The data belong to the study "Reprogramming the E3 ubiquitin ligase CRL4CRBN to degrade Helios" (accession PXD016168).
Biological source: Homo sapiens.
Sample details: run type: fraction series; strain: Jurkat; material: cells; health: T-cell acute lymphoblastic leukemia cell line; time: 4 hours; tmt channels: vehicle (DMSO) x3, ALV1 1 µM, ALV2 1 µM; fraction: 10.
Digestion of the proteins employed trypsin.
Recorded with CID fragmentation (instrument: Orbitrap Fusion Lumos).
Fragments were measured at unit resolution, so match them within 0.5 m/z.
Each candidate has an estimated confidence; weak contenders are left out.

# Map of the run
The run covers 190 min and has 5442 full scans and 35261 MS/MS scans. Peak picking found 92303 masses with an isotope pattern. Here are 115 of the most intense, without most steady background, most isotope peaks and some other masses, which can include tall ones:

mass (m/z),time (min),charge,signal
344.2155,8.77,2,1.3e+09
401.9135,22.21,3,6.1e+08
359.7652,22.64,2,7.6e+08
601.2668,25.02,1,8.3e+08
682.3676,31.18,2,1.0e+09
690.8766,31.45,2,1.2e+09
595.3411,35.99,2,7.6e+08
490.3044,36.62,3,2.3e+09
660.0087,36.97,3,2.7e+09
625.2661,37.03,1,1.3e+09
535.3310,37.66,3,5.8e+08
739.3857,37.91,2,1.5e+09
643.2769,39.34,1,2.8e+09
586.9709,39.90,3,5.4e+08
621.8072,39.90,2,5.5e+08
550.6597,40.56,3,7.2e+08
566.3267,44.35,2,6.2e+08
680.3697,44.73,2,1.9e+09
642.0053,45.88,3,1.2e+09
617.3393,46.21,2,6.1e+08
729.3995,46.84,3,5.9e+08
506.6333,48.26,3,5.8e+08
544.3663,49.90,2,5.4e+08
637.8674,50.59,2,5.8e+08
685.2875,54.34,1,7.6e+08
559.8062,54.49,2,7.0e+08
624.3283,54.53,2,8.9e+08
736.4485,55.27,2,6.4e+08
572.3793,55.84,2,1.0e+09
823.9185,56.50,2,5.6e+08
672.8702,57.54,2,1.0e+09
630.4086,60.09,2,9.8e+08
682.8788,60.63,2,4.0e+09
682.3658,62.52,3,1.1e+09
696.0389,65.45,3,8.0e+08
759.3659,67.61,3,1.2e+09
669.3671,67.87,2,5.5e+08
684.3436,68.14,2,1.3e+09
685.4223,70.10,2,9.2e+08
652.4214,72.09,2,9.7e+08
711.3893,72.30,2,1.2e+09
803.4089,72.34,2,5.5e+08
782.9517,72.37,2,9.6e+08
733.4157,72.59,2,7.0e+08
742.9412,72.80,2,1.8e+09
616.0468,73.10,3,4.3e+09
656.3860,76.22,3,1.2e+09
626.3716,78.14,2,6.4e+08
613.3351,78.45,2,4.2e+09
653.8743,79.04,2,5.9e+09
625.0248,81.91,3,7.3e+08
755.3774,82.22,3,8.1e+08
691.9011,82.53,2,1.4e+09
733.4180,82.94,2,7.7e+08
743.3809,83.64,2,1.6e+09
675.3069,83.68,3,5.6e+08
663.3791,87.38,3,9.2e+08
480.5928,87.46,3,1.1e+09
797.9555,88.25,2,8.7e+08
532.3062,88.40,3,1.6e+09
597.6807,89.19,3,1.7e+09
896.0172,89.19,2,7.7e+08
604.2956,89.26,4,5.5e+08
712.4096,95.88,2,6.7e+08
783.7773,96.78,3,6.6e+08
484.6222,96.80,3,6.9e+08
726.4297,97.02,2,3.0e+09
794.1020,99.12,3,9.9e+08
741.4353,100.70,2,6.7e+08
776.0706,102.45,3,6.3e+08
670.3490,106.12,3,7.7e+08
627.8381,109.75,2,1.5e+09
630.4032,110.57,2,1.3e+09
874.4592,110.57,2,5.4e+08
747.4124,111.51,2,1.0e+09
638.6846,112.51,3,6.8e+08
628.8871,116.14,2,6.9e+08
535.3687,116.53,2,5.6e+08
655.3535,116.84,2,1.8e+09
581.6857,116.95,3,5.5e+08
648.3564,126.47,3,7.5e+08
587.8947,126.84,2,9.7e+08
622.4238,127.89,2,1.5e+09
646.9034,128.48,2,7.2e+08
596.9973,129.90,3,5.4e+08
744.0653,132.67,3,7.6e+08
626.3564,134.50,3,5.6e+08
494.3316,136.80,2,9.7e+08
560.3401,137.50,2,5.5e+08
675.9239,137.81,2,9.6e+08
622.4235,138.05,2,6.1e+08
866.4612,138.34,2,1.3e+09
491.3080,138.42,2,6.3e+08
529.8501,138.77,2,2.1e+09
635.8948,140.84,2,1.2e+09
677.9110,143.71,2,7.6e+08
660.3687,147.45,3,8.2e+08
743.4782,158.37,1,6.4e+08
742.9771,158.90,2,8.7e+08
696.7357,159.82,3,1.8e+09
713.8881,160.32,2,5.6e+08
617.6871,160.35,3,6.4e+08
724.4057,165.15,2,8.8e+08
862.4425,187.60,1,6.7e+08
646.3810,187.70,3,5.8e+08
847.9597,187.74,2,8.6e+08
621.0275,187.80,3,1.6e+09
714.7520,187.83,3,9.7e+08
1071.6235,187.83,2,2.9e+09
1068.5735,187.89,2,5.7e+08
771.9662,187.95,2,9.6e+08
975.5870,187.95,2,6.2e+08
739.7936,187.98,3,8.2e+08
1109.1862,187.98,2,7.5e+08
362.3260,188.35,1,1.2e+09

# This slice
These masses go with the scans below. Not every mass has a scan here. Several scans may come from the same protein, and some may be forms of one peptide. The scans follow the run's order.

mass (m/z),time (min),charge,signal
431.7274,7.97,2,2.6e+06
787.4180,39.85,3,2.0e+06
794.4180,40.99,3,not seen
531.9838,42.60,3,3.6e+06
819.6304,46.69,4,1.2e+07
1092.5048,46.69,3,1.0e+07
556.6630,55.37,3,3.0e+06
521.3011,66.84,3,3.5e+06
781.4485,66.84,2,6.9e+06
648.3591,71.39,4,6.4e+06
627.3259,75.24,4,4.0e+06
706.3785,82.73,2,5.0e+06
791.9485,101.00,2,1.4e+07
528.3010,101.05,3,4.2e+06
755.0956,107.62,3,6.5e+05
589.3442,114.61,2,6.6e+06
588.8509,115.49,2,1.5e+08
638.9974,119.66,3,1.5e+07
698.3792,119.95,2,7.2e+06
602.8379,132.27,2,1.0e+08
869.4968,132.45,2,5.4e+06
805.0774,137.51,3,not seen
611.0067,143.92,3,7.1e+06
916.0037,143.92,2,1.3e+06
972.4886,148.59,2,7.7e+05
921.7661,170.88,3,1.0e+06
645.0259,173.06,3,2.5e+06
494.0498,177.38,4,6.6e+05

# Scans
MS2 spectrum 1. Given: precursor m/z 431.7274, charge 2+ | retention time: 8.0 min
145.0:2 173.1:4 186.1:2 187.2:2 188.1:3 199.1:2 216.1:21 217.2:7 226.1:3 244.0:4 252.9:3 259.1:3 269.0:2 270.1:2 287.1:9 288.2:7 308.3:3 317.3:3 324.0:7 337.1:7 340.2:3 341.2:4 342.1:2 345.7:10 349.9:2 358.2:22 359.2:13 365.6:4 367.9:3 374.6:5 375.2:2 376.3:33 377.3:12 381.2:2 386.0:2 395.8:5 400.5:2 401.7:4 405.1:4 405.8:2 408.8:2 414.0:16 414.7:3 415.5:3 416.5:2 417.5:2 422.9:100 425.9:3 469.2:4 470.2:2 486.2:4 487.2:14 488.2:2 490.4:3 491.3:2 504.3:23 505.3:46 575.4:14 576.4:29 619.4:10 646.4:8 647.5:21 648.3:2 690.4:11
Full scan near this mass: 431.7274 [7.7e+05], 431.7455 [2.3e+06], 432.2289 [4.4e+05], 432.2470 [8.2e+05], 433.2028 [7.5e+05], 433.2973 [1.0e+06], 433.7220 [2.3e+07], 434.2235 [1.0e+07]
Proposed sequence: no reliable match

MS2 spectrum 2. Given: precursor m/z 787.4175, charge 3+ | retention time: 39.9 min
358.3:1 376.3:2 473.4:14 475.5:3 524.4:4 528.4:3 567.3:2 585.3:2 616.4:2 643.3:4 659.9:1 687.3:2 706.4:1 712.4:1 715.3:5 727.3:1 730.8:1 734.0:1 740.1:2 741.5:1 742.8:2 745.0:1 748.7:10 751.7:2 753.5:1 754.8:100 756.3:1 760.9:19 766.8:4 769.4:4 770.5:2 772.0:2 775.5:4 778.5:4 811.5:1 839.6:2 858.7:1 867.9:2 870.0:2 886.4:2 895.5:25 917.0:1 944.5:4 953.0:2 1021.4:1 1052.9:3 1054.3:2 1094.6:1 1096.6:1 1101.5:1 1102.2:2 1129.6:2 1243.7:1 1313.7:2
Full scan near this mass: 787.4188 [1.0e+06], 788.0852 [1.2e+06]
Proposed sequence: [TMT6plex]-QGLGPASTTSPSPGPRS[Phospho]PK[TMT6plex]
Probability: 0.95
Annotation:
358.3 1 ?
376.3 2 ?
473.4 14 y2
475.5 3 y7-H3PO4^2+
524.4 4 y7^2+
528.4 3 b3
567.3 2 ?
585.3 2 ?
616.4 2 ?
643.3 4 ?
659.9 1 ?
687.3 2 ?
706.4 1 ?
712.4 1 ?
715.3 5 ?
727.3 1 ?
730.8 1 ?
734.0 1 ?
740.1 2 ?
741.5 1 ?
742.8 2 ?
745.0 1 ?
748.7 10 ?
751.7 2 ?
753.5 1 ?
754.8 100 precursor-H3PO4^3+
756.3 1 ?
760.9 19 y12^2+
766.8 4 ?
769.4 4 ?
770.5 2 ?
772.0 2 ?
775.5 4 ?
778.5 4 y4-H2O
811.5 1 ?
839.6 2 y15-H3PO4^2+
858.7 1 ?
867.9 2 ?
870.0 2 ?
886.4 2 ?
895.5 25 b17-H3PO4^2+
917.0 1 ?
944.5 4 ?
953.0 2 y18-H3PO4^2+
1021.4 1 ?
1052.9 3 ?
1054.3 2 ?
1094.6 1 ?
1096.6 1 ?
1101.5 1 ?
1102.2 2 ?
1129.6 2 ?
1243.7 1 ?
1313.7 2 b12

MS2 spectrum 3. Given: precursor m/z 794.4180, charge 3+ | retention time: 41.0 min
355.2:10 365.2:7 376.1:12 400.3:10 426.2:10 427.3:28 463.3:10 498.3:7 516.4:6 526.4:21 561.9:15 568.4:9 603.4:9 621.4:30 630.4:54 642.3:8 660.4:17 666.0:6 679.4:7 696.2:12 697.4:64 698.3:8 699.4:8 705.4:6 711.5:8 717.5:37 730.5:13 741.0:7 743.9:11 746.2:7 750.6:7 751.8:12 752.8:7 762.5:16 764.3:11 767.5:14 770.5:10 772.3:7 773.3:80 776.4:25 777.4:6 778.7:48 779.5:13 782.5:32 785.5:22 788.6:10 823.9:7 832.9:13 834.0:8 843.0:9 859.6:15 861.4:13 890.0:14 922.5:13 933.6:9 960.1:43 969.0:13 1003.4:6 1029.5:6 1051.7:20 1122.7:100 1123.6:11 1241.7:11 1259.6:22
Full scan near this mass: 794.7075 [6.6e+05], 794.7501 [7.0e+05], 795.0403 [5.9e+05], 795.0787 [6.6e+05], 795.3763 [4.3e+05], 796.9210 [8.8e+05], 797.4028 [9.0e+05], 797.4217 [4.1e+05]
Proposed sequence: [TMT6plex]-VAPAEPQEAPDSTAAGGSAS[Dehydrated]K[TMT6plex]
Probability: 0.85
Annotation:
355.2 10 ?
365.2 7 ?
376.1 12 y1
400.3 10 b2
426.2 10 ?
427.3 28 y2-H2O
463.3 10 ?
498.3 7 y3-H2O
516.4 6 y3
526.4 21 ?
561.9 15 ?
568.4 9 b4
603.4 9 y4
621.4 30 y12-H2O^2+
630.4 54 y12^2+
642.3 8 ?
660.4 17 y5
666.0 6 y13^2+
679.4 7 b5-H2O
696.2 12 ?
697.4 64 b5
698.3 8 b5 M+1
699.4 8 ?
705.4 6 ?
711.5 8 b12^2+
717.5 37 y6
730.5 13 y14^2+
741.0 7 ?
743.9 11 ?
746.2 7 ?
750.6 7 ?
751.8 12 ?
752.8 7 ?
762.5 16 ?
764.3 11 ?
767.5 14 ?
770.5 10 y7-H2O
772.3 7 ?
773.3 80 ?
776.4 25 b6-H2O
777.4 6 b6-H2O M+1
778.7 48 ?
779.5 13 ?
782.5 32 ?
785.5 22 y15-H2O^2+
788.6 10 ?
823.9 7 b15-H2O^2+
832.9 13 b15^2+
834.0 8 ?
843.0 9 y16^2+
859.6 15 y8
861.4 13 b16^2+
890.0 14 b17^2+
922.5 13 b7
933.6 9 b18^2+
960.1 43 b19-H2O^2+
969.0 13 b19^2+
1003.4 6 b20^2+
1029.5 6 y10-H2O
1051.7 20 b8
1122.7 100 b9
1123.6 11 b9 M+1
1241.7 11 ?
1259.6 22 y12

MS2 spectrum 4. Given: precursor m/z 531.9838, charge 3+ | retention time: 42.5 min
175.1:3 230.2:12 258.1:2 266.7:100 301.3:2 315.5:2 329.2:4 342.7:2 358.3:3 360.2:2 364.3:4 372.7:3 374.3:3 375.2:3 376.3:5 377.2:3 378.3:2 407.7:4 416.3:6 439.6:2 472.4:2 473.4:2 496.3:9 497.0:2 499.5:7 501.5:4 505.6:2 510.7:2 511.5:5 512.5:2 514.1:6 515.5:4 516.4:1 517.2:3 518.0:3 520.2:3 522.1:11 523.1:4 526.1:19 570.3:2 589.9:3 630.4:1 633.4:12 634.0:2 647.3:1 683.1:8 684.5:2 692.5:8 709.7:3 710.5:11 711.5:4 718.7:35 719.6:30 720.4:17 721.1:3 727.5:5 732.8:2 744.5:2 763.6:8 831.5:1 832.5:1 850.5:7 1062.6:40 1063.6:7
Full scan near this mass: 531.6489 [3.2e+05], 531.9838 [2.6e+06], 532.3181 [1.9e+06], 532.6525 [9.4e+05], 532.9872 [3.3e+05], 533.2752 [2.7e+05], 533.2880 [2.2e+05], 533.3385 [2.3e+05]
Proposed sequence: [TMT6plex]-VSIYASPDK[TMT6plex]R
Probability: 0.99
Annotation:
175.1 3 y1
230.2 12 ?
258.1 2 ?
266.7 100 y2^2+
301.3 2 ?
315.5 2 ?
329.2 4 b1
342.7 2 ?
358.3 3 ?
360.2 2 ?
364.3 4 ?
372.7 3 y4^2+
374.3 3 ?
375.2 3 ?
376.3 5 ?
377.2 3 ?
378.3 2 ?
407.7 4 ?
416.3 6 ?
439.6 2 ?
472.4 2 ?
473.4 2 ?
496.3 9 ?
497.0 2 ?
499.5 7 ?
501.5 4 a3
505.6 2 ?
510.7 2 ?
511.5 5 b3-H2O
512.5 2 b3-H2O M+1
514.1 6 ?
515.5 4 ?
516.4 1 ?
517.2 3 ?
518.0 3 ?
520.2 3 ?
522.1 11 ?
523.1 4 ?
526.1 19 precursor-H2O^3+
570.3 2 ?
589.9 3 y8^2+
630.4 1 ?
633.4 12 y9^2+
634.0 2 ?
647.3 1 ?
683.1 8 ?
684.5 2 ?
692.5 8 b4
709.7 3 ?
710.5 11 b9^2+
711.5 4 ?
718.7 35 ?
719.6 30 ?
720.4 17 ?
721.1 3 ?
727.5 5 y4-NH3
732.8 2 ?
744.5 2 y4
763.6 8 b5
831.5 1 y5
832.5 1 ?
850.5 7 b6
1062.6 40 b8
1063.6 7 b8 M+1

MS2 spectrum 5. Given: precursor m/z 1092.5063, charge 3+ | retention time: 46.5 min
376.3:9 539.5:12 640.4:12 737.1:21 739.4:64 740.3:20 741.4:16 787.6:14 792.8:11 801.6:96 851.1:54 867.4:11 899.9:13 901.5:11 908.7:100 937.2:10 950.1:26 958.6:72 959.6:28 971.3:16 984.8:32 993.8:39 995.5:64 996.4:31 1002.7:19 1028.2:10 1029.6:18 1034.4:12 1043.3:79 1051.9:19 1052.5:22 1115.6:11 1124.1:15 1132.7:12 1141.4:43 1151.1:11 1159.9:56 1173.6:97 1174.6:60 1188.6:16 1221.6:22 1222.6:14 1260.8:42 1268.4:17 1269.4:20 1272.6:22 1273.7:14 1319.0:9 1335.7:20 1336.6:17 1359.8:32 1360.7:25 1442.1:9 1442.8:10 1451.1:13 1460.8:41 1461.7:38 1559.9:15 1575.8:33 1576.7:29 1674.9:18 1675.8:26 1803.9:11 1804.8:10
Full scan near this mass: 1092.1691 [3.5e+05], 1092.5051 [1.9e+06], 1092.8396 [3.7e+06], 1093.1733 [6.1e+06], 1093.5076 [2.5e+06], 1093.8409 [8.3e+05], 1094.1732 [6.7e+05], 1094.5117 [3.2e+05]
Proposed sequence: [TMT6plex]-YC[Carbamidomethyl]ADQQPENHEVDTSVSGAGC[Carbamidomethyl]TTYK[TMT6plex]
Probability: 0.99
Annotation:
376.3 9 y1
539.5 12 y2
640.4 12 y3
737.1 21 b10^2+
739.4 64 b4
740.3 20 b4 M+1
741.4 16 y4
787.6 14 ?
792.8 11 ?
801.6 96 b11^2+
851.1 54 b12^2+
867.4 11 b5
899.9 13 ?
901.5 11 y5
908.7 100 b13^2+ or y23^3+
937.2 10 ?
950.1 26 b14-H2O^2+
958.6 72 y6
959.6 28 y6 M+1
971.3 16 y16^2+
984.8 32 ?
993.8 39 ?
995.5 64 b6
996.4 31 b6 M+1
1002.7 19 b15^2+
1028.2 10 y17^2+
1029.6 18 y7
1034.4 12 ?
1043.3 79 ?
1051.9 19 b16^2+
1052.5 22 ?
1115.6 11 ?
1124.1 15 b18^2+
1132.7 12 ?
1141.4 43 y19^2+
1151.1 11 ?
1159.9 56 b19^2+
1173.6 97 y9
1174.6 60 y9 M+1
1188.6 16 ?
1221.6 22 b8
1222.6 14 b8 M+1
1260.8 42 ?
1268.4 17 ?
1269.4 20 y21^2+
1272.6 22 y10
1273.7 14 y10 M+1
1319.0 9 b22^2+
1335.7 20 b9
1336.6 17 b9 M+1
1359.8 32 y11
1360.7 25 y11 M+1
1442.1 9 ?
1442.8 10 ?
1451.1 13 b24^2+
1460.8 41 y12
1461.7 38 y12 M+1
1559.9 15 ?
1575.8 33 y13
1576.7 29 y13 M+1
1674.9 18 y14
1675.8 26 ?
1803.9 11 y15
1804.8 10 y15 M+1

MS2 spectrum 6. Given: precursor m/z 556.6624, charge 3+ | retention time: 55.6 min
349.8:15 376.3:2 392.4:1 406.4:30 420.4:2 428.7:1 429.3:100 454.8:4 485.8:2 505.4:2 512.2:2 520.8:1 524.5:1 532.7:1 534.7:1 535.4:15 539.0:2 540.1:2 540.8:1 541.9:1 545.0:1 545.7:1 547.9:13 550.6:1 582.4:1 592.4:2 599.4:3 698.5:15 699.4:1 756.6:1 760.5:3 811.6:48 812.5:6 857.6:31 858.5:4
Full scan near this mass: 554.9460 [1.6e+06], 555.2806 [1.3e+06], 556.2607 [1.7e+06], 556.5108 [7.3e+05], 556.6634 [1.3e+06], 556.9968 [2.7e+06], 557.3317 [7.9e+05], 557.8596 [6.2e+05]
Proposed sequence: [TMT6plex]-SGPQVIPPASEK[TMT6plex]
Probability: 0.99
Annotation:
349.8 15 b5^2+
376.3 2 y1
392.4 1 ?
406.4 30 b6^2+
420.4 2 ?
428.7 1 ?
429.3 100 y6^2+
454.8 4 b7^2+
485.8 2 ?
505.4 2 ?
512.2 2 ?
520.8 1 ?
524.5 1 ?
532.7 1 ?
534.7 1 ?
535.4 15 y8^2+
539.0 2 ?
540.1 2 ?
540.8 1 ?
541.9 1 ?
545.0 1 ?
545.7 1 ?
547.9 13 ?
550.6 1 ?
582.4 1 ?
592.4 2 ?
599.4 3 ?
698.5 15 b5
699.4 1 b5 M+1
756.6 1 ?
760.5 3 y5
811.6 48 b6
812.5 6 b6 M+1
857.6 31 y6
858.5 4 y6 M+1

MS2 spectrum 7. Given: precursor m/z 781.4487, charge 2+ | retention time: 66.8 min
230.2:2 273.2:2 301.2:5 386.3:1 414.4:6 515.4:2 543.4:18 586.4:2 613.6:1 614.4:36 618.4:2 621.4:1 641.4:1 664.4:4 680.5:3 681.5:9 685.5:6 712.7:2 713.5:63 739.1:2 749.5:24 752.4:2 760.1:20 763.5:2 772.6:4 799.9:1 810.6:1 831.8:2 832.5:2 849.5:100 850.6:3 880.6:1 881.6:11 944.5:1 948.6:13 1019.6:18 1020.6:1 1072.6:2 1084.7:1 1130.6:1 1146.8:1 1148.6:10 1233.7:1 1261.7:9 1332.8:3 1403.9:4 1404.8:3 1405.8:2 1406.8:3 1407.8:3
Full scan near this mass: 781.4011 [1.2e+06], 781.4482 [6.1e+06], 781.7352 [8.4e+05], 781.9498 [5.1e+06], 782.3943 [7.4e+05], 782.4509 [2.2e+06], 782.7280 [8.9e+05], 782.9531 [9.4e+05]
Proposed sequence: [TMT6plex]-ALEAVPAPPASGPR
Probability: 0.99
Annotation:
230.2 2 ?
273.2 2 a1
301.2 5 b1
386.3 1 a2
414.4 6 b2
515.4 2 a3
543.4 18 b3
586.4 2 a4
613.6 1 ?
614.4 36 b4
618.4 2 ?
621.4 1 ?
641.4 1 ?
664.4 4 y7-NH3
680.5 3 ?
681.5 9 y7
685.5 6 a5
712.7 2 ?
713.5 63 b5
739.1 2 ?
749.5 24 ?
752.4 2 y8
760.1 20 ?
763.5 2 ?
772.6 4 precursor-H2O^2+
799.9 1 ?
810.6 1 b6
831.8 2 ?
832.5 2 ?
849.5 100 y9
850.6 3 y9 M+1
880.6 1 ?
881.6 11 b7
944.5 1 ?
948.6 13 y10
1019.6 18 y11
1020.6 1 y11 M+1
1072.6 2 ?
1084.7 1 ?
1130.6 1 y12-H2O
1146.8 1 b10
1148.6 10 y12
1233.7 1 b11
1261.7 9 y13
1332.8 3 ?
1403.9 4 ?
1404.8 3 ?
1405.8 2 ?
1406.8 3 ?
1407.8 3 ?

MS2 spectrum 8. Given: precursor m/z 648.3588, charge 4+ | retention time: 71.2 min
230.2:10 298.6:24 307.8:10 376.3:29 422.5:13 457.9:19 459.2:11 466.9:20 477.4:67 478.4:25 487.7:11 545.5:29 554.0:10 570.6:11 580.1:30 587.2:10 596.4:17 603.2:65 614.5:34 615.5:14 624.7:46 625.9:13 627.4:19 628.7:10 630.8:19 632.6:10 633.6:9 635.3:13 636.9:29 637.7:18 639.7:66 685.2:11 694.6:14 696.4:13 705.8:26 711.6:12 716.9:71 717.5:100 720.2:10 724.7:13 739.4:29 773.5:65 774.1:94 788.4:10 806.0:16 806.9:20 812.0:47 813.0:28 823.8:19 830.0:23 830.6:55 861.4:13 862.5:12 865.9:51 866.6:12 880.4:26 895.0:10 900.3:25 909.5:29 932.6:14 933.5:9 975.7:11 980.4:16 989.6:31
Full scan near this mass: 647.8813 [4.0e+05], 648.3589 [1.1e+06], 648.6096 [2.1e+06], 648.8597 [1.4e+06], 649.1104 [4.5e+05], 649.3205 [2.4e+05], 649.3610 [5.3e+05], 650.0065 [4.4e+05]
Proposed sequence: [TMT6plex]-TQASK[TMT6plex]DDLDLIASC[Carbamidomethyl]HTK[TMT6plex]
Probability: 0.99
Annotation:
230.2 10 ?
298.6 24 ?
307.8 10 ?
376.3 29 y1
422.5 13 ?
457.9 19 ?
459.2 11 ?
466.9 20 y6^2+
477.4 67 y2
478.4 25 y2 M+1
487.7 11 ?
545.5 29 b6^2+
554.0 10 ?
570.6 11 ?
580.1 30 y8^2+
587.2 10 ?
596.4 17 y3-H2O
603.2 65 b7^2+
614.5 34 y3
615.5 14 y3 M+1
624.7 46 ?
625.9 13 ?
627.4 19 ?
628.7 10 ?
630.8 19 ?
632.6 10 ?
633.6 9 ?
635.3 13 ?
636.9 29 ?
637.7 18 ?
639.7 66 ?
685.2 11 ?
694.6 14 ?
696.4 13 ?
705.8 26 ?
711.6 12 ?
716.9 71 b9^2+
717.5 100 ?
720.2 10 ?
724.7 13 ?
739.4 29 ?
773.5 65 b10^2+
774.1 94 ?
788.4 10 ?
806.0 16 ?
806.9 20 ?
812.0 47 ?
813.0 28 ?
823.8 19 ?
830.0 23 b11^2+
830.6 55 ?
861.4 13 y5
862.5 12 ?
865.9 51 b12^2+
866.6 12 ?
880.4 26 ?
895.0 10 ?
900.3 25 ?
909.5 29 ?
932.6 14 y6
933.5 9 y6 M+1
975.7 11 ?
980.4 16 ?
989.6 31 ?

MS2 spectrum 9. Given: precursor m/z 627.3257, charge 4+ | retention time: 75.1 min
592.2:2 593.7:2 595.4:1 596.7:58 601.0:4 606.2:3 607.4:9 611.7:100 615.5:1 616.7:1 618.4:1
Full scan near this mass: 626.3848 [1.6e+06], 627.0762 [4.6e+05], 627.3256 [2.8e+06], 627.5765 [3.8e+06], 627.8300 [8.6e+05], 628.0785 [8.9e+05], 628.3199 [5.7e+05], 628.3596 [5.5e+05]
Proposed sequence: unassigned

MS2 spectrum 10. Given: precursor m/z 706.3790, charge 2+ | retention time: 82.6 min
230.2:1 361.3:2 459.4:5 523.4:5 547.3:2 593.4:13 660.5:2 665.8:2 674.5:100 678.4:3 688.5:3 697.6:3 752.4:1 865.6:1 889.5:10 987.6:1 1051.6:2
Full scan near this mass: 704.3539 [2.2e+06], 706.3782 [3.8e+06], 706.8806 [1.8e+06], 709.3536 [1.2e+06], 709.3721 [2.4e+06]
Proposed sequence: [TMT6plex]-MWINDM[Oxidation]K[TMT6plex]
Probability: 0.90
Annotation:
230.2 1 ?
361.3 2 b1
459.4 5 ?
523.4 5 y2
547.3 2 b2
593.4 13 ?
660.5 2 b3
665.8 2 ?
674.5 100 ?
678.4 3 ?
688.5 3 ?
697.6 3 precursor-H2O^2+
752.4 1 y4
865.6 1 ?
889.5 10 b5
987.6 1 ?
1051.6 2 y6

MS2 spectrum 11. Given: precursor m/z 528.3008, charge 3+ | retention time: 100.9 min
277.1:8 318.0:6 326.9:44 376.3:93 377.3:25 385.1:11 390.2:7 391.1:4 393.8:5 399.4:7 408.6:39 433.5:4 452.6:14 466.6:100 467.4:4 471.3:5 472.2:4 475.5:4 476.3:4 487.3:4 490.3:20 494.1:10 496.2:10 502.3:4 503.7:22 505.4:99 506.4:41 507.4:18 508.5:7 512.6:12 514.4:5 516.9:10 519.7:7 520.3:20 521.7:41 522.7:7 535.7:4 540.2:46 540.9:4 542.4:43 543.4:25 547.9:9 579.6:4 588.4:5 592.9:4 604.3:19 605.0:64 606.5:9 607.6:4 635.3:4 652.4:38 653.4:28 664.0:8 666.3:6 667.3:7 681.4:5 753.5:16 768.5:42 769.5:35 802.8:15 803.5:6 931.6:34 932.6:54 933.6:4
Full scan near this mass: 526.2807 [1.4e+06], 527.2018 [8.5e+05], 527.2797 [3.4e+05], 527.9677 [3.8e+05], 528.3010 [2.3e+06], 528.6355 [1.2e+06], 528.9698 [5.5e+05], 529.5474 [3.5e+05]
Proposed sequence: [TMT6plex]-QIAPEYFEK[TMT6plex]
Probability: 0.99
Annotation:
277.1 8 ?
318.0 6 ?
326.9 44 y3^2+
376.3 93 y1
377.3 25 y1 M+1
385.1 11 b5^2+
390.2 7 ?
391.1 4 ?
393.8 5 ?
399.4 7 ?
408.6 39 y4^2+
433.5 4 ?
452.6 14 ?
466.6 100 b6^2+
467.4 4 ?
471.3 5 b2
472.2 4 ?
475.5 4 ?
476.3 4 ?
487.3 4 y2-H2O
490.3 20 ?
494.1 10 ?
496.2 10 ?
502.3 4 ?
503.7 22 ?
505.4 99 y2
506.4 41 y2 M+1
507.4 18 ?
508.5 7 ?
512.6 12 y6-H2O^2+
514.4 5 a3
516.9 10 ?
519.7 7 ?
520.3 20 ?
521.7 41 ?
522.7 7 ?
535.7 4 ?
540.2 46 b7^2+
540.9 4 ?
542.4 43 b3
543.4 25 ?
547.9 9 y7-H2O^2+
579.6 4 ?
588.4 5 ?
592.9 4 ?
604.3 19 b8^2+ or y8-H2O^2+
605.0 64 ?
606.5 9 ?
607.6 4 ?
635.3 4 ?
652.4 38 y3
653.4 28 ?
664.0 8 ?
666.3 6 ?
667.3 7 ?
681.4 5 ?
753.5 16 ?
768.5 42 b5
769.5 35 ?
802.8 15 ?
803.5 6 ?
931.6 34 b6
932.6 54 ?
933.6 4 ?

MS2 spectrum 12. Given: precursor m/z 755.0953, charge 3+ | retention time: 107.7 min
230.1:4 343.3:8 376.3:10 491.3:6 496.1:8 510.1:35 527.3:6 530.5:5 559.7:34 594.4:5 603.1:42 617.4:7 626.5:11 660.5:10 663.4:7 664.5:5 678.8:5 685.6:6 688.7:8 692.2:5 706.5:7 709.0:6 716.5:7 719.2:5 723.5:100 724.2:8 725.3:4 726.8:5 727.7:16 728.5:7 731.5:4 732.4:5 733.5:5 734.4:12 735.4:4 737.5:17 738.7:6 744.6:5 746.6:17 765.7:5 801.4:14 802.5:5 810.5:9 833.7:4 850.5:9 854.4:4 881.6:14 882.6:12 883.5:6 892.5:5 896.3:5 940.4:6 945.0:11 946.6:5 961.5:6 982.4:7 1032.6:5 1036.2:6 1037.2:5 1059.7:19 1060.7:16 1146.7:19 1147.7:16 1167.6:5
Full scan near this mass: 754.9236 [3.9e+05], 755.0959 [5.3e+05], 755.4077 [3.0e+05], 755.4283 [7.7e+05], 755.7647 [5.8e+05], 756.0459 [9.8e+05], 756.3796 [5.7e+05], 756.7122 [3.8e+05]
Proposed sequence: [TMT6plex]-LPALGEAHVSPEVATADK[TMT6plex]
Probability: 0.99
Annotation:
230.1 4 ?
343.3 8 b1
376.3 10 y1
491.3 6 y2
496.1 8 ?
510.1 35 b8^2+
527.3 6 ?
530.5 5 ?
559.7 34 b9^2+
594.4 5 ?
603.1 42 b10^2+
617.4 7 ?
626.5 11 ?
660.5 10 ?
663.4 7 y4
664.5 5 ?
678.8 5 ?
685.6 6 ?
688.7 8 ?
692.2 5 ?
706.5 7 ?
709.0 6 ?
716.5 7 ?
719.2 5 ?
723.5 100 ?
724.2 8 ?
725.3 4 ?
726.8 5 ?
727.7 16 y12^2+
728.5 7 ?
731.5 4 ?
732.4 5 ?
733.5 5 ?
734.4 12 y5
735.4 4 y5 M+1
737.5 17 ?
738.7 6 ?
744.6 5 ?
746.6 17 ?
765.7 5 ?
801.4 14 b14^2+
802.5 5 ?
810.5 9 b6
833.7 4 ?
850.5 9 ?
854.4 4 ?
881.6 14 b7
882.6 12 ?
883.5 6 ?
892.5 5 ?
896.3 5 ?
940.4 6 ?
945.0 11 b17^2+
946.6 5 ?
961.5 6 ?
982.4 7 ?
1032.6 5 ?
1036.2 6 ?
1037.2 5 ?
1059.7 19 y8
1060.7 16 y8 M+1
1146.7 19 y9
1147.7 16 y9 M+1
1167.6 5 ?

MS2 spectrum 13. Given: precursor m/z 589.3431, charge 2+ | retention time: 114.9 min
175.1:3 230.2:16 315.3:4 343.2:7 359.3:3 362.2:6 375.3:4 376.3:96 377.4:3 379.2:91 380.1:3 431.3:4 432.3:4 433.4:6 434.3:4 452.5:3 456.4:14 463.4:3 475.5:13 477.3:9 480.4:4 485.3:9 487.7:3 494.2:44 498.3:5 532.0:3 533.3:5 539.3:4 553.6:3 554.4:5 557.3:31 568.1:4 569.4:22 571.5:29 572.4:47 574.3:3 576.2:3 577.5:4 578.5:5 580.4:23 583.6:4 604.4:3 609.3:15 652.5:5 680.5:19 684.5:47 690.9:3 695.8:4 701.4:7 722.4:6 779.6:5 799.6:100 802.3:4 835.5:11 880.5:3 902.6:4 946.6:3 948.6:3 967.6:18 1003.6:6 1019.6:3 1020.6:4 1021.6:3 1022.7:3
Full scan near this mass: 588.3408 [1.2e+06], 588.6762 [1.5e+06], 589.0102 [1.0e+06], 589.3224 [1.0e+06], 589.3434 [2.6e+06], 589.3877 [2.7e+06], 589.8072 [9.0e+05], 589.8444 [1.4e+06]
Proposed sequence: [TMT6plex]-LLIN[Deamidated]DFGR
Probability: 0.99
Annotation:
175.1 3 y1
230.2 16 ?
315.3 4 a1
343.2 7 b1
359.3 3 ?
362.2 6 ?
375.3 4 ?
376.3 96 ?
377.4 3 ?
379.2 91 y3
380.1 3 y3 M+1
431.3 4 ?
432.3 4 ?
433.4 6 ?
434.3 4 ?
452.5 3 ?
456.4 14 b2
463.4 3 ?
475.5 13 ?
477.3 9 y4-NH3
480.4 4 ?
485.3 9 ?
487.7 3 ?
494.2 44 y4
498.3 5 ?
532.0 3 ?
533.3 5 ?
539.3 4 ?
553.6 3 ?
554.4 5 ?
557.3 31 ?
568.1 4 ?
569.4 22 b3
571.5 29 ?
572.4 47 ?
574.3 3 ?
576.2 3 ?
577.5 4 ?
578.5 5 ?
580.4 23 precursor-H2O^2+
583.6 4 ?
604.4 3 ?
609.3 15 y5
652.5 5 ?
680.5 19 ?
684.5 47 b4
690.9 3 ?
695.8 4 ?
701.4 7 ?
722.4 6 y6
779.6 5 ?
799.6 100 b5
802.3 4 ?
835.5 11 y7
880.5 3 ?
902.6 4 ?
946.6 3 b6
948.6 3 ?
967.6 18 ?
1003.6 6 b7
1019.6 3 ?
1020.6 4 ?
1021.6 3 ?
1022.7 3 ?

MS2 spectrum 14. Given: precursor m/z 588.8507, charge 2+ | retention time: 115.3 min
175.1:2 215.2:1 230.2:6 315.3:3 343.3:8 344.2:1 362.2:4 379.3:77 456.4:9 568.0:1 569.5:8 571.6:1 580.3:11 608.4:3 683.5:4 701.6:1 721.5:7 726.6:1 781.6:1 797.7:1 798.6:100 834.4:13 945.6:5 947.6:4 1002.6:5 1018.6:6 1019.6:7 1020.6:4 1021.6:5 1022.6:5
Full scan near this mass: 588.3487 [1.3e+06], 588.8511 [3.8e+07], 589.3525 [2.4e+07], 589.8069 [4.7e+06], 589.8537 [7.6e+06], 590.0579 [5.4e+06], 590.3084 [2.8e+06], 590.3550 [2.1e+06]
Compared with scan 13, this peptide measures about 0.98 Da lighter. The peaks in common include scan 13's b1, b2, b3, y1 and y3.
Proposed sequence: [TMT6plex]-LLINDFGR
Probability: 0.99
Annotation:
175.1 2 y1
215.2 1 y2-NH3
230.2 6 ?
315.3 3 a1
343.3 8 b1
344.2 1 ?
362.2 4 y3-NH3
379.3 77 y3
456.4 9 b2
568.0 1 ?
569.5 8 b3
571.6 1 ?
580.3 11 ?
608.4 3 y5
683.5 4 b4
701.6 1 ?
721.5 7 y6
726.6 1 ?
781.6 1 b5-NH3
797.7 1 ?
798.6 100 b5
834.4 13 y7
945.6 5 b6
947.6 4 ?
1002.6 5 b7
1018.6 6 ?
1019.6 7 ?
1020.6 4 ?
1021.6 5 ?
1022.6 5 ?

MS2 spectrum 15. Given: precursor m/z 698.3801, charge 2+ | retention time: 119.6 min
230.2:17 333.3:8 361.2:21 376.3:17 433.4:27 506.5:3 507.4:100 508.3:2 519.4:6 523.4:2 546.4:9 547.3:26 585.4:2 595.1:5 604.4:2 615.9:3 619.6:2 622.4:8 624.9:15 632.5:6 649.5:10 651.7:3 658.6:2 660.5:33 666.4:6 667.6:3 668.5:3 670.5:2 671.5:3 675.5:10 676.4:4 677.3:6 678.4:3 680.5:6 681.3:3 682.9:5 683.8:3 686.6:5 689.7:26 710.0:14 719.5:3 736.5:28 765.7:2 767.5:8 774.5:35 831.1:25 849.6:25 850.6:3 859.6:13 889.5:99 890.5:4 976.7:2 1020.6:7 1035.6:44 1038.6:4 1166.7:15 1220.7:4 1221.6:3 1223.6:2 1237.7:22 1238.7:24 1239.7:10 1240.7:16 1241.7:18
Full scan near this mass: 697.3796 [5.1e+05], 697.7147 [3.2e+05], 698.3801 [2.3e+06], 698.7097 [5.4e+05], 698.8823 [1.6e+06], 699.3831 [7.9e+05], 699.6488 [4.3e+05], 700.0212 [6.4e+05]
Compared with scan 10, this peptide measures about 16.00 Da lighter. Recurring here: that scan's b1, b2, b3 and b5. Shifted by that mass: that scan's y2 to 507.4, y4 to 736.5, y6 to 1035.6.
Proposed sequence: [TMT6plex]-MWINDMK[TMT6plex]
Probability: 0.99
Annotation:
230.2 17 ?
333.3 8 a1
361.2 21 b1
376.3 17 y1
433.4 27 ?
506.5 3 ?
507.4 100 y2
508.3 2 y2 M+1
519.4 6 a2
523.4 2 ?
546.4 9 ?
547.3 26 b2
585.4 2 ?
595.1 5 ?
604.4 2 y3-H2O
615.9 3 ?
619.6 2 ?
622.4 8 y3
624.9 15 ?
632.5 6 a3
649.5 10 ?
651.7 3 ?
658.6 2 ?
660.5 33 b3
666.4 6 ?
667.6 3 ?
668.5 3 ?
670.5 2 ?
671.5 3 ?
675.5 10 ?
676.4 4 ?
677.3 6 ?
678.4 3 ?
680.5 6 ?
681.3 3 ?
682.9 5 ?
683.8 3 ?
686.6 5 ?
689.7 26 precursor-H2O^2+
710.0 14 ?
719.5 3 y4-NH3
736.5 28 y4
765.7 2 ?
767.5 8 ?
774.5 35 b4
831.1 25 ?
849.6 25 y5
850.6 3 y5 M+1
859.6 13 ?
889.5 99 b5
890.5 4 b5 M+1
976.7 2 ?
1020.6 7 b6
1035.6 44 y6
1038.6 4 ?
1166.7 15 ?
1220.7 4 ?
1221.6 3 ?
1223.6 2 ?
1237.7 22 ?
1238.7 24 ?
1239.7 10 ?
1240.7 16 ?
1241.7 18 ?

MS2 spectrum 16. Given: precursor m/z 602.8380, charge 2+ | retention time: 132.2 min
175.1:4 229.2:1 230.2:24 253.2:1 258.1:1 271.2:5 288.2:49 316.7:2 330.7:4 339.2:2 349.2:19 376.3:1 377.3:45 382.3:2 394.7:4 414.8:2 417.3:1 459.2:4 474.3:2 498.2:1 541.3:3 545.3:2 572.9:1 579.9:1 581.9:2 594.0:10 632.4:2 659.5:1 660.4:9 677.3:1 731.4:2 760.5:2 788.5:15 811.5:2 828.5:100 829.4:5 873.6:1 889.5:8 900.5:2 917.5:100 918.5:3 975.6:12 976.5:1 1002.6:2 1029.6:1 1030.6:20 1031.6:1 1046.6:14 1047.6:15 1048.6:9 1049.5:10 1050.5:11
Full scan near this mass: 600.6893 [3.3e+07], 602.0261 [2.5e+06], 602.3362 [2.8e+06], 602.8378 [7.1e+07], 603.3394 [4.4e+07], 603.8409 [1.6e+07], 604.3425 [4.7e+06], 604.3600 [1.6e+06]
Proposed sequence: [TMT6plex]-FPWQELR
Probability: 0.99
Annotation:
175.1 4 y1
229.2 1 ?
230.2 24 ?
253.2 1 ?
258.1 1 ?
271.2 5 y2-NH3
288.2 49 y2
316.7 2 ?
330.7 4 ?
339.2 2 ?
349.2 19 a1
376.3 1 ?
377.3 45 b1
382.3 2 ?
394.7 4 ?
414.8 2 y6^2+
417.3 1 y3
459.2 4 ?
474.3 2 ?
498.2 1 ?
541.3 3 ?
545.3 2 y4
572.9 1 ?
579.9 1 ?
581.9 2 ?
594.0 10 precursor-H2O^2+
632.4 2 ?
659.5 1 ?
660.4 9 b3
677.3 1 ?
731.4 2 y5
760.5 2 ?
788.5 15 b4
811.5 2 y6-NH3
828.5 100 y6
829.4 5 y6 M+1
873.6 1 ?
889.5 8 a5
900.5 2 ?
917.5 100 b5
918.5 3 b5 M+1
975.6 12 ?
976.5 1 ?
1002.6 2 a6
1029.6 1 ?
1030.6 20 b6
1031.6 1 b6 M+1
1046.6 14 ?
1047.6 15 ?
1048.6 9 ?
1049.5 10 ?
1050.5 11 ?

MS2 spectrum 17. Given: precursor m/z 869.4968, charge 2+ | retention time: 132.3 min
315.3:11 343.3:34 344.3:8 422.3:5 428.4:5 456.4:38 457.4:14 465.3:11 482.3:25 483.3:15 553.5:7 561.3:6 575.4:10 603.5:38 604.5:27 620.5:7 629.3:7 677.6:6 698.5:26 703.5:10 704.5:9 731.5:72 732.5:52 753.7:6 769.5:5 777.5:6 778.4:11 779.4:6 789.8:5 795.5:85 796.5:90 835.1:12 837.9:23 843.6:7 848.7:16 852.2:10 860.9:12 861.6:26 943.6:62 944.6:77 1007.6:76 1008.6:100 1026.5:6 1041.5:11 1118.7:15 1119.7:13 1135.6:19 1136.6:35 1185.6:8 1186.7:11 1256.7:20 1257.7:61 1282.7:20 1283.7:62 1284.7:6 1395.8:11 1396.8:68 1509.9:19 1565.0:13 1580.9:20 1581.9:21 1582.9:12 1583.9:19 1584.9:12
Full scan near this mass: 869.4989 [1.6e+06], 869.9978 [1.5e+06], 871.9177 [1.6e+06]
Proposed sequence: [TMT6plex]-LLFQPDQNAPPIR
Probability: 0.99
Annotation:
315.3 11 a1
343.3 34 b1
344.3 8 ?
422.3 5 ?
428.4 5 a2
456.4 38 b2
457.4 14 b2 M+1
465.3 11 y4-NH3
482.3 25 y4
483.3 15 ?
553.5 7 y5
561.3 6 ?
575.4 10 a3
603.5 38 b3
604.5 27 ?
620.5 7 ?
629.3 7 ?
677.6 6 ?
698.5 26 y12^2+
703.5 10 a4
704.5 9 ?
731.5 72 b4
732.5 52 ?
753.7 6 ?
769.5 5 ?
777.5 6 y7-H2O
778.4 11 y7-NH3
779.4 6 y7-NH3 M+1
789.8 5 ?
795.5 85 y7
796.5 90 ?
835.1 12 ?
837.9 23 ?
843.6 7 ?
848.7 16 ?
852.2 10 ?
860.9 12 ?
861.6 26 ?
943.6 62 b6
944.6 77 ?
1007.6 76 y9
1008.6 100 ?
1026.5 6 ?
1041.5 11 ?
1118.7 15 y10-NH3
1119.7 13 y10-NH3 M+1
1135.6 19 y10
1136.6 35 ?
1185.6 8 b8
1186.7 11 ?
1256.7 20 b9
1257.7 61 ?
1282.7 20 y11
1283.7 62 ?
1284.7 6 ?
1395.8 11 y12
1396.8 68 ?
1509.9 19 ?
1565.0 13 ?
1580.9 20 ?
1581.9 21 ?
1582.9 12 ?
1583.9 19 ?
1584.9 12 ?

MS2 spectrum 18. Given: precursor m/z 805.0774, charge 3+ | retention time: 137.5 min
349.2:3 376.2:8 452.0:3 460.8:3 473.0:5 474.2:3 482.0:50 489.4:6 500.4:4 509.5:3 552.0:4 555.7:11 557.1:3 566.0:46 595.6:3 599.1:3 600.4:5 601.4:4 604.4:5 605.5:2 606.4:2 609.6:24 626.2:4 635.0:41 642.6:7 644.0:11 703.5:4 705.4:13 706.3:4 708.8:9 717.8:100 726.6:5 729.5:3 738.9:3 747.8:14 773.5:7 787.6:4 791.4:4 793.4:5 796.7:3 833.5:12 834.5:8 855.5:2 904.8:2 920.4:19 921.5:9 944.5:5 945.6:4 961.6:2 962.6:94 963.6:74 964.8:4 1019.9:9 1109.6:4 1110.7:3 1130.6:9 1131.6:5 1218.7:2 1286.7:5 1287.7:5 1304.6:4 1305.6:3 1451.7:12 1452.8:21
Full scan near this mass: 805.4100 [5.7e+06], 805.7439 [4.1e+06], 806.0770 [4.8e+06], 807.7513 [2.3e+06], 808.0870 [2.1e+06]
Proposed sequence: [TMT6plex]-DTC[Carbamidomethyl]VQSPISSFPC[Carbamidomethyl]TDLK[TMT6plex]
Probability: 0.99
Annotation:
349.2 3 ?
376.2 8 y1
452.0 3 ?
460.8 3 ?
473.0 5 ?
474.2 3 ?
482.0 50 y6^2+
489.4 6 y2
500.4 4 ?
509.5 3 ?
552.0 4 ?
555.7 11 y7^2+
557.1 3 ?
566.0 46 b8^2+
595.6 3 ?
599.1 3 y8^2+
600.4 5 b9-H2O^2+
601.4 4 ?
604.4 5 y3
605.5 2 y3 M+1
606.4 2 b3
609.6 24 b9^2+
626.2 4 ?
635.0 41 ?
642.6 7 y9^2+
644.0 11 b10-H2O^2+
703.5 4 ?
705.4 13 b4 or y4
706.3 4 ?
708.8 9 ?
717.8 100 b11-H2O^2+
726.6 5 ?
729.5 3 ?
738.9 3 ?
747.8 14 y11^2+
773.5 7 ?
787.6 4 ?
791.4 4 ?
793.4 5 ?
796.7 3 ?
833.5 12 b5
834.5 8 b5 M+1
855.5 2 ?
904.8 2 ?
920.4 19 b6
921.5 9 b6 M+1
944.5 5 y6-H2O
945.6 4 ?
961.6 2 ?
962.6 94 y6
963.6 74 ?
964.8 4 ?
1019.9 9 b16^2+
1109.6 4 y7
1110.7 3 y7 M+1
1130.6 9 b8
1131.6 5 b8 M+1
1218.7 2 ?
1286.7 5 b10-H2O
1287.7 5 b10-H2O M+1
1304.6 4 b10
1305.6 3 b10 M+1
1451.7 12 b11
1452.8 21 ?

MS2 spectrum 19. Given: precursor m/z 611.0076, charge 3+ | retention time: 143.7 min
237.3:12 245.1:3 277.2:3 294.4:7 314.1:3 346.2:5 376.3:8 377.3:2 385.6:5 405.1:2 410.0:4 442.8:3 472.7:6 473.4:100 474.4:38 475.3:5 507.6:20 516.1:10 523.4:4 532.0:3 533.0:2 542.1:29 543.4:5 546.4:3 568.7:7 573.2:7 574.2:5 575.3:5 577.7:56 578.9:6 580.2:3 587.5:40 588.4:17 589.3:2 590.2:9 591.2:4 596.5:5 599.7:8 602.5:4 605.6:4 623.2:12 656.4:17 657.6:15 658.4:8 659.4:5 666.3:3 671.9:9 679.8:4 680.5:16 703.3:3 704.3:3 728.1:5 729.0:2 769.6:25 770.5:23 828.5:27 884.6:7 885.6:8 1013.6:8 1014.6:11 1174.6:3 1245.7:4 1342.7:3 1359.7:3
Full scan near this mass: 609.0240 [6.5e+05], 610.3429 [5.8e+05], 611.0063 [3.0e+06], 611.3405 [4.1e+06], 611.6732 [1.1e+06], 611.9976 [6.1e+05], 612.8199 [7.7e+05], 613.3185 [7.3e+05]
Proposed sequence: [TMT6plex]-LEALLDEC[Carbamidomethyl]ANPK[TMT6plex]
Probability: 0.99
Annotation:
237.3 12 y2^2+
245.1 3 ?
277.2 3 ?
294.4 7 y3^2+
314.1 3 ?
346.2 5 ?
376.3 8 y1
377.3 2 y1 M+1
385.6 5 ?
405.1 2 ?
410.0 4 ?
442.8 3 b6^2+
472.7 6 ?
473.4 100 y2
474.4 38 ?
475.3 5 ?
507.6 20 b7^2+
516.1 10 ?
523.4 4 ?
532.0 3 y7^2+
533.0 2 ?
542.1 29 ?
543.4 5 ?
546.4 3 ?
568.7 7 ?
573.2 7 ?
574.2 5 ?
575.3 5 ?
577.7 56 ?
578.9 6 ?
580.2 3 ?
587.5 40 y3 or b8^2+
588.4 17 ?
589.3 2 ?
590.2 9 ?
591.2 4 ?
596.5 5 ?
599.7 8 ?
602.5 4 ?
605.6 4 ?
623.2 12 b9^2+
656.4 17 b4
657.6 15 ?
658.4 8 ?
659.4 5 ?
666.3 3 ?
671.9 9 ?
679.8 4 ?
680.5 16 y10^2+
703.3 3 ?
704.3 3 ?
728.1 5 ?
729.0 2 ?
769.6 25 b5
770.5 23 ?
828.5 27 ?
884.6 7 b6
885.6 8 ?
1013.6 8 b7
1014.6 11 ?
1174.6 3 ?
1245.7 4 ?
1342.7 3 y10-NH3
1359.7 3 y10

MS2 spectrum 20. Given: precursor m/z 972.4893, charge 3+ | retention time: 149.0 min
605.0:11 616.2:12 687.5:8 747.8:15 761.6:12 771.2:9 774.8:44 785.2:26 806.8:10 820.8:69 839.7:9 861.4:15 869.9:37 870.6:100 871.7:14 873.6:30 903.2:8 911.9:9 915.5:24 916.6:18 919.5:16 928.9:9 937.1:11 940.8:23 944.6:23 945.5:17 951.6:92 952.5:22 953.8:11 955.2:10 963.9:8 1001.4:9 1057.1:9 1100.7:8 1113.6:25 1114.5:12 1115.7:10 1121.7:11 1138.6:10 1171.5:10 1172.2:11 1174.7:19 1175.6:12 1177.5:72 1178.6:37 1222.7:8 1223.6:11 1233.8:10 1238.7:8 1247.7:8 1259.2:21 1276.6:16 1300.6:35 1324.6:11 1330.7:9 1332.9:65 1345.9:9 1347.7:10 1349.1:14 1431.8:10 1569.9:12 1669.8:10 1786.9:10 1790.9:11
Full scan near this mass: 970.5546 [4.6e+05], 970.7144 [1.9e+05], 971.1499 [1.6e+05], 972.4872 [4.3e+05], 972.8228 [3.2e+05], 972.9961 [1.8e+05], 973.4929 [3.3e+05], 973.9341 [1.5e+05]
Proposed sequence: unidentified

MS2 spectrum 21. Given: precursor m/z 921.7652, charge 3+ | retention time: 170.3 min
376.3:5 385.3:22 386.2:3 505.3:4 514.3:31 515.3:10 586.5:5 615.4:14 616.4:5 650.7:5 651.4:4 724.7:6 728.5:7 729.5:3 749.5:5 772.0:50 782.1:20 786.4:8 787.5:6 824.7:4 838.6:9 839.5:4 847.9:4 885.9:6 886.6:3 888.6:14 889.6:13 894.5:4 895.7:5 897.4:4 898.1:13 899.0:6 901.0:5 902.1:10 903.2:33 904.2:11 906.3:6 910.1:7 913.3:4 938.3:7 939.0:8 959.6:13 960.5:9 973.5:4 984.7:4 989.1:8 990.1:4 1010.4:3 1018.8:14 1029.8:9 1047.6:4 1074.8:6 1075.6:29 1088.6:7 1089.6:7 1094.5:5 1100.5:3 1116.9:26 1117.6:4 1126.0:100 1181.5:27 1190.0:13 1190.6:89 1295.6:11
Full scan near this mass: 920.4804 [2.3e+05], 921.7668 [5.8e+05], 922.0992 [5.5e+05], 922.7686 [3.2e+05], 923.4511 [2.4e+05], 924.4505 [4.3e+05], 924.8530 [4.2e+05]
Proposed sequence: [TMT6plex]-HMDSQVEDEFDLEAC[Carbamidomethyl]LTEPLR
Probability: 0.99
Annotation:
376.3 5 ?
385.3 22 y3
386.2 3 y3 M+1
505.3 4 ?
514.3 31 y4
515.3 10 y4 M+1
586.5 5 ?
615.4 14 y5
616.4 5 y5 M+1
650.7 5 ?
651.4 4 ?
724.7 6 ?
728.5 7 y6
729.5 3 y6 M+1
749.5 5 ?
772.0 50 ?
782.1 20 b11^2+
786.4 8 ?
787.5 6 ?
824.7 4 ?
838.6 9 b12^2+
839.5 4 ?
847.9 4 ?
885.9 6 ?
886.6 3 ?
888.6 14 y7
889.6 13 ?
894.5 4 ?
895.7 5 ?
897.4 4 ?
898.1 13 ?
899.0 6 ?
901.0 5 ?
902.1 10 ?
903.2 33 b13^2+
904.2 11 ?
906.3 6 ?
910.1 7 ?
913.3 4 ?
938.3 7 ?
939.0 8 ?
959.6 13 y8
960.5 9 y8 M+1
973.5 4 ?
984.7 4 ?
989.1 8 ?
990.1 4 ?
1010.4 3 ?
1018.8 14 b15^2+
1029.8 9 ?
1047.6 4 ?
1074.8 6 ?
1075.6 29 ?
1088.6 7 y9
1089.6 7 ?
1094.5 5 ?
1100.5 3 ?
1116.9 26 ?
1117.6 4 ?
1126.0 100 b17^2+
1181.5 27 ?
1190.0 13 b18^2+ or y20-H2O^2+
1190.6 89 ?
1295.6 11 ?

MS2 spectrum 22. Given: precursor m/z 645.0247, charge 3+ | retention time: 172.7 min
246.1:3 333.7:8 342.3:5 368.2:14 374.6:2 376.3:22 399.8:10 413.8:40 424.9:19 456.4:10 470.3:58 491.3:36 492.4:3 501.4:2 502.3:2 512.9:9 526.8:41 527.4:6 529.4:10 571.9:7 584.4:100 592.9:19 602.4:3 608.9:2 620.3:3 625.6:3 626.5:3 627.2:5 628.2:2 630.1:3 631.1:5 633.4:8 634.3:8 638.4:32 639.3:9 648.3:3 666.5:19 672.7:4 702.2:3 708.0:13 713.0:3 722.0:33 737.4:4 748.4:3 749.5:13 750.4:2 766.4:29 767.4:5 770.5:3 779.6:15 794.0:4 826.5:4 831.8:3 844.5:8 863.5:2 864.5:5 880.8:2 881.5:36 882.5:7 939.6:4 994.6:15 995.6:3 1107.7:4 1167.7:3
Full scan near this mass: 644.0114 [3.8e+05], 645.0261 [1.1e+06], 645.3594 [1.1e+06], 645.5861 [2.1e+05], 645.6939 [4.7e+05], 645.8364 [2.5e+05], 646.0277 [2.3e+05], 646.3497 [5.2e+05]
Proposed sequence: [TMT6plex]-VSLHC[Carbamidomethyl]LLDQFDK[TMT6plex]
Probability: 0.99
Annotation:
246.1 3 ?
333.7 8 b4^2+
342.3 5 ?
368.2 14 ?
374.6 2 ?
376.3 22 y1
399.8 10 ?
413.8 40 b5^2+
424.9 19 ?
456.4 10 ?
470.3 58 b6^2+
491.3 36 y2
492.4 3 y2 M+1
501.4 2 a3
502.3 2 ?
512.9 9 ?
526.8 41 b7^2+
527.4 6 ?
529.4 10 b3
571.9 7 ?
584.4 100 b8^2+
592.9 19 ?
602.4 3 ?
608.9 2 ?
620.3 3 ?
625.6 3 ?
626.5 3 ?
627.2 5 ?
628.2 2 ?
630.1 3 ?
631.1 5 ?
633.4 8 ?
634.3 8 ?
638.4 32 y3
639.3 9 y3 M+1
648.3 3 ?
666.5 19 b4
672.7 4 ?
702.2 3 ?
708.0 13 ?
713.0 3 ?
722.0 33 b10^2+
737.4 4 ?
748.4 3 ?
749.5 13 y4-NH3
750.4 2 ?
766.4 29 y4
767.4 5 y4 M+1
770.5 3 ?
779.6 15 b11^2+
794.0 4 ?
826.5 4 b5
831.8 3 ?
844.5 8 ?
863.5 2 y5-H2O
864.5 5 y5-NH3
880.8 2 ?
881.5 36 y5
882.5 7 y5 M+1
939.6 4 b6
994.6 15 y6
995.6 3 y6 M+1
1107.7 4 y7
1167.7 3 b8

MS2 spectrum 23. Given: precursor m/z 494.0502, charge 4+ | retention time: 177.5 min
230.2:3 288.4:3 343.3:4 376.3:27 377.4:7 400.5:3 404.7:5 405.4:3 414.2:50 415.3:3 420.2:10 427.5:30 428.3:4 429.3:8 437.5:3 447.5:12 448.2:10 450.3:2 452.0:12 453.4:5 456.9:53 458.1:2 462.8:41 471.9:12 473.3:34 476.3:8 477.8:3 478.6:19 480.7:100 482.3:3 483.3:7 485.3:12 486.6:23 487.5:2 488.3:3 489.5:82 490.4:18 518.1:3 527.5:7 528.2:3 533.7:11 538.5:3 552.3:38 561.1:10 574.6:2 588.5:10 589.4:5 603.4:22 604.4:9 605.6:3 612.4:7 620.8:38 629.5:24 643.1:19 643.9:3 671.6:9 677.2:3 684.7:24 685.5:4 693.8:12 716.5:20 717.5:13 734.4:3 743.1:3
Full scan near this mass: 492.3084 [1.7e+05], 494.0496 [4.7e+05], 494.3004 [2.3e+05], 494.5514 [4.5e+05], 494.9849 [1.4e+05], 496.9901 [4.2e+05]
Proposed sequence: [TMT6plex]-LPYIHFFHTVLK[TMT6plex]
Probability: 0.99
Annotation:
230.2 3 ?
288.4 3 ?
343.3 4 b1
376.3 27 y1
377.4 7 y1 M+1
400.5 3 ?
404.7 5 ?
405.4 3 ?
414.2 50 ?
415.3 3 ?
420.2 10 y8^3+
427.5 30 b5^2+
428.3 4 ?
429.3 8 b8^3+
437.5 3 ?
447.5 12 ?
448.2 10 ?
450.3 2 ?
452.0 12 ?
453.4 5 ?
456.9 53 ?
458.1 2 ?
462.8 41 b9^3+
471.9 12 ?
473.3 34 ?
476.3 8 ?
477.8 3 ?
478.6 19 ?
480.7 100 ?
482.3 3 ?
483.3 7 ?
485.3 12 ?
486.6 23 ?
487.5 2 ?
488.3 3 ?
489.5 82 y2
490.4 18 y2 M+1
518.1 3 ?
527.5 7 ?
528.2 3 ?
533.7 11 ?
538.5 3 ?
552.3 38 ?
561.1 10 y7^2+
574.6 2 ?
588.5 10 y3
589.4 5 y3 M+1
603.4 22 b3
604.4 9 b3 M+1
605.6 3 ?
612.4 7 ?
620.8 38 ?
629.5 24 y8^2+
643.1 19 b8^2+
643.9 3 ?
671.6 9 y4-H2O
677.2 3 ?
684.7 24 b9-H2O^2+
685.5 4 ?
693.8 12 b9^2+
716.5 20 b4
717.5 13 ?
734.4 3 ?
743.1 3 b10^2+

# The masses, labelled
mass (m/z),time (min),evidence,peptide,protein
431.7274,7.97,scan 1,unassigned,-
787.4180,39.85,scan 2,[TMT6plex]-QGLGPASTTSPSPGPRS[Phospho]PK[TMT6plex],ARHGAP4
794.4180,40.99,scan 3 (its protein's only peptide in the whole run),[TMT6plex]-VAPAEPQEAPDSTAAGGSAS[Dehydrated]K[TMT6plex],TKFC (rests on one peptide)
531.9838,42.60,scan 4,[TMT6plex]-VSIYASPDK[TMT6plex]R,ERAP2
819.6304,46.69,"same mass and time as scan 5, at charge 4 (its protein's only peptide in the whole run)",[TMT6plex]-YC[Carbamidomethyl]ADQQPENHEVDTSVSGAGC[Carbamidomethyl]TTYK[TMT6plex],RIMOC1 (rests on one peptide)
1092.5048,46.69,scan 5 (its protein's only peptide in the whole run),[TMT6plex]-YC[Carbamidomethyl]ADQQPENHEVDTSVSGAGC[Carbamidomethyl]TTYK[TMT6plex],RIMOC1 (rests on one peptide)
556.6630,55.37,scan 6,[TMT6plex]-SGPQVIPPASEK[TMT6plex],CRYBG1
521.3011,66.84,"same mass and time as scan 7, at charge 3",[TMT6plex]-ALEAVPAPPASGPR,CRYBG1
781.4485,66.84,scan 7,[TMT6plex]-ALEAVPAPPASGPR,CRYBG1
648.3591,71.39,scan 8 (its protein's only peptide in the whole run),[TMT6plex]-TQASK[TMT6plex]DDLDLIASC[Carbamidomethyl]HTK[TMT6plex],ARHGAP19 (rests on one peptide)
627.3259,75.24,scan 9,unassigned,-
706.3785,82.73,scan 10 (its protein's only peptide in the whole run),[TMT6plex]-MWINDM[Oxidation]K[TMT6plex],SBNO1 (rests on one peptide)
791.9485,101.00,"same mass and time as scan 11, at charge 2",[TMT6plex]-QIAPEYFEK[TMT6plex],DENND6A
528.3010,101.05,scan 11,[TMT6plex]-QIAPEYFEK[TMT6plex],DENND6A
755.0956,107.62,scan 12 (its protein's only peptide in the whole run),[TMT6plex]-LPALGEAHVSPEVATADK[TMT6plex],PHRF1 (rests on one peptide)
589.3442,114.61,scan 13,[TMT6plex]-LLIN[Deamidated]DFGR,SLBP
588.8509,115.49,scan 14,[TMT6plex]-LLINDFGR,SLBP
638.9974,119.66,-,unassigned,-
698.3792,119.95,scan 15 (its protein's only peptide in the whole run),[TMT6plex]-MWINDMK[TMT6plex],SBNO1 (rests on one peptide)
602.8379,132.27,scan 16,[TMT6plex]-FPWQELR,ERAP2
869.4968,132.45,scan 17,[TMT6plex]-LLFQPDQNAPPIR,KIF23
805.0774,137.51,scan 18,[TMT6plex]-DTC[Carbamidomethyl]VQSPISSFPC[Carbamidomethyl]TDLK[TMT6plex],CRYBG1
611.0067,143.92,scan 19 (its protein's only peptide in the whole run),[TMT6plex]-LEALLDEC[Carbamidomethyl]ANPK[TMT6plex],DIPK2A (rests on one peptide)
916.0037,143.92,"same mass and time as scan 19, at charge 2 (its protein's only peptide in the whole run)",[TMT6plex]-LEALLDEC[Carbamidomethyl]ANPK[TMT6plex],DIPK2A (rests on one peptide)
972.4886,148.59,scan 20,unassigned,-
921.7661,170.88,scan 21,[TMT6plex]-HMDSQVEDEFDLEAC[Carbamidomethyl]LTEPLR,SLBP
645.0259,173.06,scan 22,[TMT6plex]-VSLHC[Carbamidomethyl]LLDQFDK[TMT6plex],DENND6A
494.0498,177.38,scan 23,[TMT6plex]-LPYIHFFHTVLK[TMT6plex],DENND6A

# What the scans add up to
- Scans 4 and 16: 2 peptides of Endoplasmic reticulum aminopeptidase 2 (ERAP2, Q6P179). These scans cover residues 62-68 and 284-293 of its 960 residues.
- Scans 6, 7 and 18: 3 peptides of Beta/gamma crystallin domain-containing protein 1 (CRYBG1, Q9Y4K1). These scans cover residues 521-534, 887-903 and 1025-1036 of its 2131 residues.
- Scans 11, 22 and 23: 3 peptides of Protein DENND6A (DENND6A, Q8IWF6). These scans cover residues 126-137 and 179-199 of its 608 residues.
- Scans 13, 14 and 21: 2 peptides of Histone RNA hairpin-binding protein (SLBP, Q14493). These scans cover residues 99-106 and 244-264 of its 270 residues.